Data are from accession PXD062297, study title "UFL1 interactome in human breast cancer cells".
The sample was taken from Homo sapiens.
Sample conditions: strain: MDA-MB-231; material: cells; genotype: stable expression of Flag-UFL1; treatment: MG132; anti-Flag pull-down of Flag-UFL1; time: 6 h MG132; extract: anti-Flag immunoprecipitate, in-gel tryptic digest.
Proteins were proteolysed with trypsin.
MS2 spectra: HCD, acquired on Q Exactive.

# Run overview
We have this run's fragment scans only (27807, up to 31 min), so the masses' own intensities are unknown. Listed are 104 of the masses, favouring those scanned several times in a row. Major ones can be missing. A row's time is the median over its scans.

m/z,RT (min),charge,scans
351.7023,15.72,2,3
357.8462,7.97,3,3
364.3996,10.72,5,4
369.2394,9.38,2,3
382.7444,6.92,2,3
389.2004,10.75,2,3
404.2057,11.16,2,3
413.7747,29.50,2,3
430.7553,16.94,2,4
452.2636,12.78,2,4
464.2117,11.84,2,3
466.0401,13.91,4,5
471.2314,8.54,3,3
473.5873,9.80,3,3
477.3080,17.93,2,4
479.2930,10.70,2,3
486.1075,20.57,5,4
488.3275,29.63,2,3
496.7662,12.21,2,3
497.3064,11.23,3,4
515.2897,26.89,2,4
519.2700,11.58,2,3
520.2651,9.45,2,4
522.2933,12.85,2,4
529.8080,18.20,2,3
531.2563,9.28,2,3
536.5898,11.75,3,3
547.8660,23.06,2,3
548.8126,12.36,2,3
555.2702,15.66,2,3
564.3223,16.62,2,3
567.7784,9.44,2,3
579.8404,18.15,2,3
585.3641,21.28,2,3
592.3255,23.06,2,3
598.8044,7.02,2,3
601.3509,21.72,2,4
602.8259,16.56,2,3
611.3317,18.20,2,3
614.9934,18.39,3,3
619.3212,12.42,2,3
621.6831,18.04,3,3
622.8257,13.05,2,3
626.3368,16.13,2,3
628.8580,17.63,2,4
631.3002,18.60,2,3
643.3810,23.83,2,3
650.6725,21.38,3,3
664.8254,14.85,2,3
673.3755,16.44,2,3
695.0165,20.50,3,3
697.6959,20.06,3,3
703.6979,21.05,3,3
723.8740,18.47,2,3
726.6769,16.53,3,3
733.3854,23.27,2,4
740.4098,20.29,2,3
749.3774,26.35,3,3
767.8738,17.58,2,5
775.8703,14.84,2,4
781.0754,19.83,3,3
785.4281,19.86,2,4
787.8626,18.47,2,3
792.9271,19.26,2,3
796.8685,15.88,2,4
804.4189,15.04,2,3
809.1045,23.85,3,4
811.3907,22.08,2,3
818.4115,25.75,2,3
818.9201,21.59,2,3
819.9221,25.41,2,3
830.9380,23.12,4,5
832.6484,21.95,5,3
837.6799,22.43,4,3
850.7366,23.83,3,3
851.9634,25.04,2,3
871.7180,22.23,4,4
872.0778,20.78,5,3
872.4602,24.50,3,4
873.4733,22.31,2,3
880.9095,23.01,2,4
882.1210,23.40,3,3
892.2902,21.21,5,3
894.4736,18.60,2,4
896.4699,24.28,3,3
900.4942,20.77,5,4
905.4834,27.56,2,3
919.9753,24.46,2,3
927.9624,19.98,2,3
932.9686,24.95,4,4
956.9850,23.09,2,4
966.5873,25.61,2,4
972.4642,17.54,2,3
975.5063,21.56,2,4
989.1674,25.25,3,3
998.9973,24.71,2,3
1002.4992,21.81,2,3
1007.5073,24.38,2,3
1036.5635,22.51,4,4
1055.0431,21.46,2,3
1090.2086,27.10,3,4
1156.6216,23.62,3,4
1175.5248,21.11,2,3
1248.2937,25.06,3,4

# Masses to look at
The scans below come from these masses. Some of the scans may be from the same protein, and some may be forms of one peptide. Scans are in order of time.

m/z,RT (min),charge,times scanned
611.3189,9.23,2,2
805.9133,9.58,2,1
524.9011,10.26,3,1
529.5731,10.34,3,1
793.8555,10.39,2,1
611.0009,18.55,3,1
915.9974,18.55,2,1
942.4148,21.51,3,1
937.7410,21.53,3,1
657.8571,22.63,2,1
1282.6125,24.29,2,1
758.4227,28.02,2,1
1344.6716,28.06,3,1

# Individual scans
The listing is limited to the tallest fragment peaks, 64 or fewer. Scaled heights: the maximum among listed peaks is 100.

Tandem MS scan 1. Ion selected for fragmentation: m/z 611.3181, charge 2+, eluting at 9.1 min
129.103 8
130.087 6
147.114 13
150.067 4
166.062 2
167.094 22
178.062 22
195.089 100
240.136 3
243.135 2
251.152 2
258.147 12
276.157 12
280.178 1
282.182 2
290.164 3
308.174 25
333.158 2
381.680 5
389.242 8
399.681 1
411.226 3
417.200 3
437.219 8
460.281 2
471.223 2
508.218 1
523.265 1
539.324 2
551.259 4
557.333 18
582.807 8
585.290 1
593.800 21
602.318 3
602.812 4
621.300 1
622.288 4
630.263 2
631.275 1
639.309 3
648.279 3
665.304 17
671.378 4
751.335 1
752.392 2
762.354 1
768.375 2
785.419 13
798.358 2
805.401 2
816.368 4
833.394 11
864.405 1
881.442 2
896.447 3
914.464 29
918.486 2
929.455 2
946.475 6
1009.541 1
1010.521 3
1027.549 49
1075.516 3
Putative peptide: GHLENNPALEK [very strong, 99%]
Source protein: Large ribosomal subunit protein uL10 (RPLP0, P05388) (or a close relative)
Ion assignments:
y1 +K	147.114
y2 +E	276.157
y3 +L	389.242
y4 +A	460.281
y5 +P	557.333
y6 +N	671.378
y7 +N	785.419
y8 +E	914.464
y9 +L	1027.549
y10^2 +H	582.807
b2 +GH	195.089
b3 +L	308.174
b4 +E	437.219
b5 +N	551.259
b6 +N	665.304
b6^2	333.158
b7 +P	762.354
b7^2	381.680
b8 +A	833.394
b8^2	417.200
b9 +L	946.475
b10 +E	1075.516
y1-18	129.103
y1-17	130.087
y2-18	258.147
y5-18	539.324
y8-18	896.447
y9-18	1009.541
y9-17	1010.521
b3-18	290.164
b6-17	648.279
b8-17	816.368
b9-17	929.455
a2	167.094
a3	280.178
a5	523.265
a8	805.401
a9	918.486
precursor-18^2	602.318
precursor-17^2	602.812
LE internal	243.135
HL internal	251.152
PAL internal	282.182
PALE internal	411.226
LENN internal	471.223

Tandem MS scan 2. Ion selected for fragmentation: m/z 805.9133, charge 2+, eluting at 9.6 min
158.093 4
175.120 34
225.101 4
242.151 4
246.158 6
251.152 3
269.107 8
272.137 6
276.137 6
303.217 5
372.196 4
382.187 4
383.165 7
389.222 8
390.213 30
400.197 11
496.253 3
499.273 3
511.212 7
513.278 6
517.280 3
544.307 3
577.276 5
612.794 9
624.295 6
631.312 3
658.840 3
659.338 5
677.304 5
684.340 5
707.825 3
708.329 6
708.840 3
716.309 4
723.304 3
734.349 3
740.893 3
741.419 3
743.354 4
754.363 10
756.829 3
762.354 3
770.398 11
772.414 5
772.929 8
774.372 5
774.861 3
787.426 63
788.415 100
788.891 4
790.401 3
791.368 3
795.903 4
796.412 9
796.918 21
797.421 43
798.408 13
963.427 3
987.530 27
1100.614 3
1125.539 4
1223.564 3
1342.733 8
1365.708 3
Putative peptide: MHNQIPQVTSDGKR [strong, 90%]
Source protein: ATP-dependent RNA helicase DDX1 (DDX1, Q92499)
Ion assignments:
y1 +R	175.120
y2 +K	303.217
y9	987.530
y10 +I	1100.614
b2 +MH	269.107
b4 +NQ	511.212
b5 +I	624.295
y1-17	158.093

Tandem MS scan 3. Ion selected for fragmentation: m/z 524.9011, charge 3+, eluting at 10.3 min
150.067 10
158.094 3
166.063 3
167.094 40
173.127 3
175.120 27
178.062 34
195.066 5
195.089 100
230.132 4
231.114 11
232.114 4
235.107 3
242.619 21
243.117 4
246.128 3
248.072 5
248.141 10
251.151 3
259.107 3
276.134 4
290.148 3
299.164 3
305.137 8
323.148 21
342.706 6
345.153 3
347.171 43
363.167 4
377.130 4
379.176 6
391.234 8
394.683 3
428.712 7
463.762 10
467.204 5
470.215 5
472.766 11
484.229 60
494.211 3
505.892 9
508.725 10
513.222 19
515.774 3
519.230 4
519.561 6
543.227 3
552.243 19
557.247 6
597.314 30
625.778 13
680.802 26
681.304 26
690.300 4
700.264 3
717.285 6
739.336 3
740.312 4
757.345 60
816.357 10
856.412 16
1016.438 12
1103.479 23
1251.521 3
Putative peptide: GHQFSC(cam)VC(cam)LHGDR [very strong, 99%]
Source protein: ATP-dependent RNA helicase DDX1 (DDX1, Q92499)
Ion assignments:
y1 +R	175.120
y2 +D	290.148
y3 +G	347.171
y4 +H	484.229
y4^2	242.619
y5 +L	597.314
y5^2	299.164
y6 +C(cam)	757.345
y6^2	379.176
y7 +V	856.412
y7^2	428.712
y8 +C(cam)	1016.438
y8^2	508.725
y9 +S	1103.479
y9^2	552.243
y10^2 +F	625.778
y12^3 +HQ	505.892
b2 +GH	195.089
b3 +Q	323.148
b4 +F	470.215
b5 +S	557.247
b6 +C(cam)	717.285
b7 +V	816.357
y1-17	158.094
y4-17	467.204
y6-18	739.336
y6-17	740.312
y11-18^2	680.802
b3-18	305.137
a2	167.094
precursor-17^3	519.230
FS internal	235.107
SC(cam) internal	248.072
QF-28 internal	248.141
LH internal	251.151
QF internal	276.134
QFS internal	363.167
FSC(cam)V internal	494.211
precursor-17^3 iso1	519.561
y11-18^2 iso1	681.304

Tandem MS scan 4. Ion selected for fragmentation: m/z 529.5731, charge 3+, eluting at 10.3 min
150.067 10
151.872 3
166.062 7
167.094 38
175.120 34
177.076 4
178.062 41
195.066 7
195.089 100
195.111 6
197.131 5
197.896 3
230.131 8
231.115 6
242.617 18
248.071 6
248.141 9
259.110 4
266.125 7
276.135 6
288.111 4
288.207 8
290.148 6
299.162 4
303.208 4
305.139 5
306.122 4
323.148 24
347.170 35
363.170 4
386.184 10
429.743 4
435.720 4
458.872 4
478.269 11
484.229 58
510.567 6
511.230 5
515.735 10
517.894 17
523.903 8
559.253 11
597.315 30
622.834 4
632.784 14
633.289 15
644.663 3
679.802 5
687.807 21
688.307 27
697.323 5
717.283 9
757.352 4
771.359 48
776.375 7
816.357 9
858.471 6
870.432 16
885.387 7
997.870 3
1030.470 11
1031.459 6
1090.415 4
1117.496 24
Against scan 3, this peptide measures about 14.02 Da heavier. Shared peaks include that scan's b7, y1, y2, y3, y4, y4^2, y5 and y5^2. Moved by the same mass, divided by the ion's charge: scan 3's y6 to 771.359, y6^2 to 386.184, y7 to 870.432, y7^2 to 435.720, y8 to 1030.470.
Putative peptide: GHQFSC(cam)VC(pam)LHGDR [strong, 90%]
Source protein: ATP-dependent RNA helicase DDX1 (DDX1, Q92499)
Ion assignments:
y1 +R	175.120
y2 +D	290.148
y3 +G	347.170
y4 +H	484.229
y4^2	242.617
y5 +L	597.315
y5^2	299.162
y6 +C(pam)	771.359
y6^2	386.184
y7 +V	870.432
y7^2	435.720
y8 +C(cam)	1030.470
y8^2	515.735
y9 +S	1117.496
y9^2	559.253
y10^2 +F	632.784
y12^3 +HQ	510.567
b2 +GH	195.089
b3 +Q	323.148
b6 +FSC(cam)	717.283
b7 +V	816.357
y11-18^2	687.807
y11-17^2	688.307
b2-18	177.076
b3-18	305.139
b3-17	306.122
a2	167.094
precursor-17^3	523.903
SC(cam) internal	248.071
QF-28 internal	248.141
HQ internal	266.125
QF internal	276.135
QFS internal	363.170
y10^2 iso1	633.289

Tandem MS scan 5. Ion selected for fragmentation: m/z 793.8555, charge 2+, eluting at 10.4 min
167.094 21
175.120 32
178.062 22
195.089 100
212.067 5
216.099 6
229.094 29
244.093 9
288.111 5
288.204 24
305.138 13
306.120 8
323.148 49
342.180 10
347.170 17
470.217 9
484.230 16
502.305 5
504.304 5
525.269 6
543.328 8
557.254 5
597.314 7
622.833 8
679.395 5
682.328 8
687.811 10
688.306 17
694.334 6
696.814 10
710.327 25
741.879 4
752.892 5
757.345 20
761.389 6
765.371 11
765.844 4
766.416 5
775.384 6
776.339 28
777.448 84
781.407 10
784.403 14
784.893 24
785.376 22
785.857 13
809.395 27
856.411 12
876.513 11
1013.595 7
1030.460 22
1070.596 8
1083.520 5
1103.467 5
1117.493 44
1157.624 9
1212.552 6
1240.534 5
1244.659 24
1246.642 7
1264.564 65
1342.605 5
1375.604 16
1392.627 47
Same neutral mass as scan 4, at another charge and at about the same time. A modification may sit on another residue here, which would move the fragments between the two sites. Recurring here: that scan's b2, b3, y1, y3, y4, y5, y8 and y9.
Putative peptide: GHQFSC(pam)VC(cam)LHGDR [strong, 90%]
Source protein: ATP-dependent RNA helicase DDX1 (DDX1, Q92499)
Ion assignments:
y1 +R	175.120
y3 +GD	347.170
y4 +H	484.230
y5 +L	597.314
y6 +C(cam)	757.345
y7 +V	856.411
y8 +C(pam)	1030.460
y9 +S	1117.493
y10 +F	1264.564
y11 +Q	1392.627
y11^2	696.814
b2 +GH	195.089
b3 +Q	323.148
b4 +F	470.217
b5 +S	557.254
b10	1240.534
y11-17	1375.604
y11-18^2	687.811
y11-17^2	688.306
b3-18	305.138
b3-17	306.120
a2	167.094
a10	1212.552

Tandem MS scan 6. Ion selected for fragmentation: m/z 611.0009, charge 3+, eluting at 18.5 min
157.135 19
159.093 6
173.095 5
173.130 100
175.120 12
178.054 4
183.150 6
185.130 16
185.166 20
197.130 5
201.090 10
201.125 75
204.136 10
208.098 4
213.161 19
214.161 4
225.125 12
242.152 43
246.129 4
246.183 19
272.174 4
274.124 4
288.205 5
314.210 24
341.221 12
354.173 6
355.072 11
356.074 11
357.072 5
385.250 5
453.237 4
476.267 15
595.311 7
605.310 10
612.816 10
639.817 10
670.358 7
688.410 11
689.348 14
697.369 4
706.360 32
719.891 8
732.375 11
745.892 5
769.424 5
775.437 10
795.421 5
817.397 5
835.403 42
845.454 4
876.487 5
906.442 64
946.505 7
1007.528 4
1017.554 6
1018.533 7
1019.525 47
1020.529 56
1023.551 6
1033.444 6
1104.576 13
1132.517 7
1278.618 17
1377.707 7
Putative peptide: LQVIVC(pam)SATLHSFDVK [strong, 90%]
Source protein: ATP-dependent RNA helicase DDX1 (DDX1, Q92499)
Ion assignments:
y2 +VK	246.183
y5 +SFD	595.311
y6 +H	732.375
y7 +L	845.454
y8 +T	946.505
y9 +A	1017.554
y10 +S	1104.576
y11 +C(pam)	1278.618
y11^2	639.817
y12 +V	1377.707
y12^2	689.348
y13^2 +I	745.892
y14^2 +V	795.421
b2 +LQ	242.152
b3 +V	341.221
y4-17^2	246.129
b2-17	225.125
a2	214.161

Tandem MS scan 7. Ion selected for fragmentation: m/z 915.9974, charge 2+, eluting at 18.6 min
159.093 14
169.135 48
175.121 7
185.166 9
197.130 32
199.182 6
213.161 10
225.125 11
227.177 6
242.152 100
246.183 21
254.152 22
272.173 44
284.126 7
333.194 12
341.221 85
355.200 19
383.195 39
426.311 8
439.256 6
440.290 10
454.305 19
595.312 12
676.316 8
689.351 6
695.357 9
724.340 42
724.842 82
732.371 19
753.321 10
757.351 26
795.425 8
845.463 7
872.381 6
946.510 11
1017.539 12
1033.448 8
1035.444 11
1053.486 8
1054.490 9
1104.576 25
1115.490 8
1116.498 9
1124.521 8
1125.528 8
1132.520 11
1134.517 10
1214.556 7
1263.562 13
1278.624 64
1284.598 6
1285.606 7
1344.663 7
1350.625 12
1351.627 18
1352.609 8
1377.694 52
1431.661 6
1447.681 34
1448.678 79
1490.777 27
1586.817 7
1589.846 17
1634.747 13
Same neutral mass as scan 6, in a different charge state and at about the same time. The peaks in common include scan 6's y7, y8, y9, y10, y11, y12, y12^2 and y14^2.
Putative peptide: LQVIVC(pam)SATLHSFDVK [strong, 90%]
Source protein: ATP-dependent RNA helicase DDX1 (DDX1, Q92499)
Ion assignments:
y2 +VK	246.183
y5 +SFD	595.312
y6 +H	732.371
y7 +L	845.463
y8 +T	946.510
y9 +A	1017.539
y10 +S	1104.576
y11 +C(pam)	1278.624
y12 +V	1377.694
y12^2	689.351
y13 +I	1490.777
y14 +V	1589.846
y14^2	795.425
b2 +LQ	242.152
b3 +V	341.221
b4 +I	454.305
b2-17	225.125
a4	426.311
QVIV internal	440.290

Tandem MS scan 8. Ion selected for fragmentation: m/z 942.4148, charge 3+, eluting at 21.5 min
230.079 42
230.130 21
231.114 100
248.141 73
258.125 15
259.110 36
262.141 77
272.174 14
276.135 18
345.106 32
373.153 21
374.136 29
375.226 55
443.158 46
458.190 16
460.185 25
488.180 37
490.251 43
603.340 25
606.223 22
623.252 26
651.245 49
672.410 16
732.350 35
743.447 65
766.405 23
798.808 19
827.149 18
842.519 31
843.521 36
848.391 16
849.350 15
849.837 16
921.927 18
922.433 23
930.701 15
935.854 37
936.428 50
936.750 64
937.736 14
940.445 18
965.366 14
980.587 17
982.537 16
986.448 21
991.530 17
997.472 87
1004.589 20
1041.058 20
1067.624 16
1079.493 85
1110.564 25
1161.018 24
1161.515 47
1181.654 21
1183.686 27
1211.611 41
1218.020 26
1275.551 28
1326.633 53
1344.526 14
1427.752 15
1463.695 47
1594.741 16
Putative peptide: QFDNYGEEFTMHDTIGC(pam)YLDIDK [strong, 90%]
Source protein: ATP-dependent RNA helicase DDX1 (DDX1, Q92499)
Ion assignments:
y2 +DK	262.141
y3 +I	375.226
y4 +D	490.251
y5 +L	603.340
y6 +Y	766.405
y7 +C(pam)	940.445
y8 +G	997.472
y9 +I	1110.564
y10 +T	1211.611
y11 +D	1326.633
y12 +H	1463.695
y12^2	732.350
y13 +M	1594.741
y14^2 +T	848.391
y15^2 +F	921.927
y16^2 +E	986.448
y18^2 +GE	1079.493
y19^2 +Y	1161.018
y20^2 +N	1218.020
y21^2 +D	1275.551
b2 +QF	276.135
y7-18	922.433
b2-18	258.125
b2-17	259.110
b3-18	373.153
b3-17	374.136
b4-17	488.180
b5-17	651.245
b8-18	965.366
b11-18	1344.526
b13-18^2	798.808
b14-18^2	849.350
b14-17^2	849.837
a2	248.141
precursor-17^3	936.750
DN internal	230.079
y19^2 iso1	1161.515

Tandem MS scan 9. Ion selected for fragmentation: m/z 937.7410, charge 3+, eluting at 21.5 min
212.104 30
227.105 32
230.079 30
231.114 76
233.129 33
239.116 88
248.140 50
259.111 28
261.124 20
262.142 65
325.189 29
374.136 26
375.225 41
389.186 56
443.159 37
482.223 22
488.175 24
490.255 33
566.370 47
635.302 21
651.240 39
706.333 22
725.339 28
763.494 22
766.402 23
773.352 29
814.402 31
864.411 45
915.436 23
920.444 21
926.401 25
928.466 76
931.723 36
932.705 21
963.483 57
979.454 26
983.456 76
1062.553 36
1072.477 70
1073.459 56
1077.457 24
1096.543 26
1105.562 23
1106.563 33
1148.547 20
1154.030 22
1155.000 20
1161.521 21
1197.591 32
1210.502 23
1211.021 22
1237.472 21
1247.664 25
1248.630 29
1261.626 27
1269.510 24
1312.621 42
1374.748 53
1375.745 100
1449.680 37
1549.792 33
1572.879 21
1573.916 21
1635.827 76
Against scan 8, the neutral mass is about 14.02 Da lighter. Recurring here: that scan's y2, y3, y4 and y6. Shifted by that mass: that scan's y8 to 983.456, y9 to 1096.543, y10 to 1197.591, y11 to 1312.621, y12 to 1449.680.
Putative peptide: QFDNYGEEFTMHDTIGC(cam)YLDIDK [very strong, 99%]
Source protein: ATP-dependent RNA helicase DDX1 (DDX1, Q92499)
Ion assignments:
y2 +DK	262.142
y3 +I	375.225
y4 +D	490.255
y6 +YL	766.402
y8 +GC(cam)	983.456
y9 +I	1096.543
y10 +T	1197.591
y11 +D	1312.621
y12 +H	1449.680
y12^2	725.339
y16^2	979.454
y18^2 +GE	1072.477
y20^2 +NY	1211.021
b2-17	259.111
b3-17	374.136
b4-17	488.175
b5-17	651.240
a2	248.140

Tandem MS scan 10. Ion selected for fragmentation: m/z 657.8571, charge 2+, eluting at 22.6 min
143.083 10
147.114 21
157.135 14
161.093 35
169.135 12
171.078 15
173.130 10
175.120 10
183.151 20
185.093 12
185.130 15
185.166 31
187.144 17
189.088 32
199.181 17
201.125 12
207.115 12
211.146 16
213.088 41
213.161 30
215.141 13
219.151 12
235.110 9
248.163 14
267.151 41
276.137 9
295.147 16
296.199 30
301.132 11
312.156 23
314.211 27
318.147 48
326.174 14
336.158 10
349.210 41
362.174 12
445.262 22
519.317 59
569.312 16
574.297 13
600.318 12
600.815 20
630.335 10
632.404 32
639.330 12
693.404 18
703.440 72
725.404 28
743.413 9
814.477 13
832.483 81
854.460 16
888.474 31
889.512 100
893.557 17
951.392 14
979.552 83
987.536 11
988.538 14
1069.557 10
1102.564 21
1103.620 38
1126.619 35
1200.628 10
Putative peptide: TSFFQ(deam)ALGITTK [very strong, 99%]
Source protein: Large ribosomal subunit protein uL10 (RPLP0, P05388) (or a close relative)
Ion assignments:
y1 +K	147.114
y2 +T	248.163
y3 +T	349.210
y5 +GI	519.317
y6 +L	632.404
y7 +A	703.440
y8 +Q(deam)	832.483
y9 +F	979.552
y10 +F	1126.619
b2 +TS	189.088
b3 +F	336.158
y8-18	814.477
b2-18	171.078
b3-18	318.147
a2	161.093
AL-28 internal	157.135
AL internal	185.130
IT-28 internal	187.144
SF-28 internal	207.115
IT internal	215.141
SF internal	235.110
FF-28 internal	267.151
FF internal	295.147

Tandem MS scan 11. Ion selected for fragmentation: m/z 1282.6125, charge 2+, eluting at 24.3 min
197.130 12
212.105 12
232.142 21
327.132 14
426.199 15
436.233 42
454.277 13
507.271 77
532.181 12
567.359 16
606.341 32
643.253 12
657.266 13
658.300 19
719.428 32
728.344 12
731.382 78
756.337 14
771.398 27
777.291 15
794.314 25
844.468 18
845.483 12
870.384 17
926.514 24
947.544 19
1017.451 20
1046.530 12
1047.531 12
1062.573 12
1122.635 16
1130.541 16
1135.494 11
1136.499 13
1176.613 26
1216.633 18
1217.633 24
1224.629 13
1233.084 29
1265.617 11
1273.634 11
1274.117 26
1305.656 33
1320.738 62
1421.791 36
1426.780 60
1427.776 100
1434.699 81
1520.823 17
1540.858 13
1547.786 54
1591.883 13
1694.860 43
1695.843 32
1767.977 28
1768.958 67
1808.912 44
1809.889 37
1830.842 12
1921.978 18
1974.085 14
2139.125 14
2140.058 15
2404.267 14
Putative peptide: VPNDGC(cam)LNFIEENDEVLVAGFGR [very strong, 99%]
Source protein: Small ribosomal subunit protein uS12 (RPS23, P62266)
Ion assignments:
y2 +GR	232.142
y4 +GF	436.233
y5 +A	507.271
y6 +V	606.341
y7 +L	719.428
y9 +EV	947.544
y10 +D	1062.573
y11 +N	1176.613
y12 +E	1305.656
y13 +E	1434.699
y14 +I	1547.786
y15 +F	1694.860
y16 +N	1808.912
y17 +L	1921.978
y22^2	1233.084
b2 +VP	197.130
b4 +ND	426.199
b6 +GC(cam)	643.253
b7 +L	756.337
b8 +N	870.384
b9 +F	1017.451
b10 +I	1130.541
a7	728.344
precursor-17^2	1274.117
PN internal	212.105
PND internal	327.132

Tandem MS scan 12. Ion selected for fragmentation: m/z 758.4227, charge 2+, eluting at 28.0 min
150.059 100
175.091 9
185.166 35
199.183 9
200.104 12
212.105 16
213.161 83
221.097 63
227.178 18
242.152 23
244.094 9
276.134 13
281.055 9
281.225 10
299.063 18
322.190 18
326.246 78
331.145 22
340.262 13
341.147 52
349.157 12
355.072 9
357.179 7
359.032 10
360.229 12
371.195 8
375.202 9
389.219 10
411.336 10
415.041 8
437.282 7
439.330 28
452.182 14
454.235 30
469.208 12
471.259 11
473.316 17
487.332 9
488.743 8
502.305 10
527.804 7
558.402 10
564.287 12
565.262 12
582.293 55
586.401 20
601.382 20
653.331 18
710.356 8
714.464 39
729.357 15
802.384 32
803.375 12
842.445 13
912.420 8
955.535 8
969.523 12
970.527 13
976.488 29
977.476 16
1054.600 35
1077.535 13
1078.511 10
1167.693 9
Putative peptide: VLLLFQPNELQAM [very strong, 99%]
Source protein: Probable E3 ubiquitin-protein ligase HERC4 (HERC4, Q5GLZ8)
Ion assignments:
y1 +M	150.059
y2 +A	221.097
y3 +Q	349.157
y7	802.384
b2 +VL	213.161
b3 +L	326.246
b4 +L	439.330
b5 +F	586.401
b6 +Q	714.464
b9 +PNE	1054.600
b10 +L	1167.693
y3-18	331.145
a2	185.166
a4	411.336
a5	558.402
LL-28 internal	199.183
QA internal	200.104
PN internal	212.105
LL internal	227.178
LQ internal	242.152
NE internal	244.094
FQ internal	276.134
LLL internal	340.262
PNE internal	341.147
NEL internal	357.179
ELQ internal	371.195
LFQ internal	389.219
PNEL internal	454.235
QPNE internal	469.208
LLLF internal	487.332
LLFQ internal	502.305
PNELQ internal	582.293
PNELQA internal	653.331

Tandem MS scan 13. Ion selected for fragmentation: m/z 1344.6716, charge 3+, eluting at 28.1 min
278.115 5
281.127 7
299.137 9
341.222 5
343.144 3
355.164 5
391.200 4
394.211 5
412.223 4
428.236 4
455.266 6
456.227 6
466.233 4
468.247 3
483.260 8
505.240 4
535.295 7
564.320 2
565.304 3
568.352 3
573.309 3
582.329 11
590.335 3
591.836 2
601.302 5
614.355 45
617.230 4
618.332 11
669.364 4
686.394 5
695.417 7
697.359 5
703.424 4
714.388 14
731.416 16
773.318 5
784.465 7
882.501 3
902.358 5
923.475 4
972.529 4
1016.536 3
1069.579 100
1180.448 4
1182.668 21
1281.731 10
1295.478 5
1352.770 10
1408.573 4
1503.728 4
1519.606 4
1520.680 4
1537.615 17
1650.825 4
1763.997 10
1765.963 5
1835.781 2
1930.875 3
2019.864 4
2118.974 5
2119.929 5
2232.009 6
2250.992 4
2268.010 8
Putative peptide: YNLNLLPGMSEDGVEYDDLEPNSLAVIPGMGIPEQLK with an M+1 precursor [strong, 90%]
Source protein: pre-mRNA 3' end processing protein WDR33 (WDR33, Q9C0J8)
Ion assignments:
y5	614.355
y7 +GI	784.465
y9 +GM	972.529
y10 +P	1069.579
y10^2	535.295
y11 +I	1182.668
y11^2	591.836
y12 +V	1281.731
y13 +A	1352.770
y17	1763.997
y17^2	882.501
y31^2	1650.825
b2 +YN	278.115
b3 +L	391.200
b4 +N	505.240
b5 +L	618.332
b6 +L	731.416
b9 +PGM	1016.536
b14	1503.728
b20	2268.010
b5-17	601.302
b6-17	714.388
b20-17	2250.992
a5	590.335
a6	703.424
PNS-18 internal	281.127
PNS internal	299.137
LNL internal	341.222
PGMG internal	343.144
PEQ internal	355.164
PNSL internal	412.223
NLNL internal	455.266
IPEQ internal	468.247
PNSLA internal	483.260
PNSLAV internal	582.329
PGMSED internal	617.230

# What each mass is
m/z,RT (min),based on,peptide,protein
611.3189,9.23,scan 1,GHLENNPALEK,RPLP0 (or a close relative)
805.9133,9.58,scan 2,MHNQIPQVTSDGKR,DDX1
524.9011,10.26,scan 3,GHQFSC(cam)VC(cam)LHGDR,DDX1
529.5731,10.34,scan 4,GHQFSC(cam)VC(pam)LHGDR,DDX1
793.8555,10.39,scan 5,GHQFSC(pam)VC(cam)LHGDR,DDX1
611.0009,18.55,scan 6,LQVIVC(pam)SATLHSFDVK,DDX1
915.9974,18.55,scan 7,LQVIVC(pam)SATLHSFDVK,DDX1
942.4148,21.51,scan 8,QFDNYGEEFTMHDTIGC(pam)YLDIDK,DDX1
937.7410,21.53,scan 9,QFDNYGEEFTMHDTIGC(cam)YLDIDK,DDX1
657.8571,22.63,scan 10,TSFFQ(deam)ALGITTK,RPLP0 (or a close relative)
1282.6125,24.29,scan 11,VPNDGC(cam)LNFIEENDEVLVAGFGR,RPS23
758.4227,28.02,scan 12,VLLLFQPNELQAM,HERC4
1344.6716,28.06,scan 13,YNLNLLPGMSEDGVEYDDLEPNSLAVIPGMGIPEQLK with an M+1 precursor,WDR33

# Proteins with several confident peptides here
- Scans 1 and 10: 2 peptides of Large ribosomal subunit protein uL10 (RPLP0, P05388). These scans cover residues 67-77 and 135-146 of its 317 residues. Each could also come from a close relative.
- Scans 2, 3, 4, 5, 6, 7, 8 and 9: 4 peptides of ATP-dependent RNA helicase DDX1 (DDX1, Q92499). These scans cover residues 178-200, 387-416 and 537-549 of its 740 residues.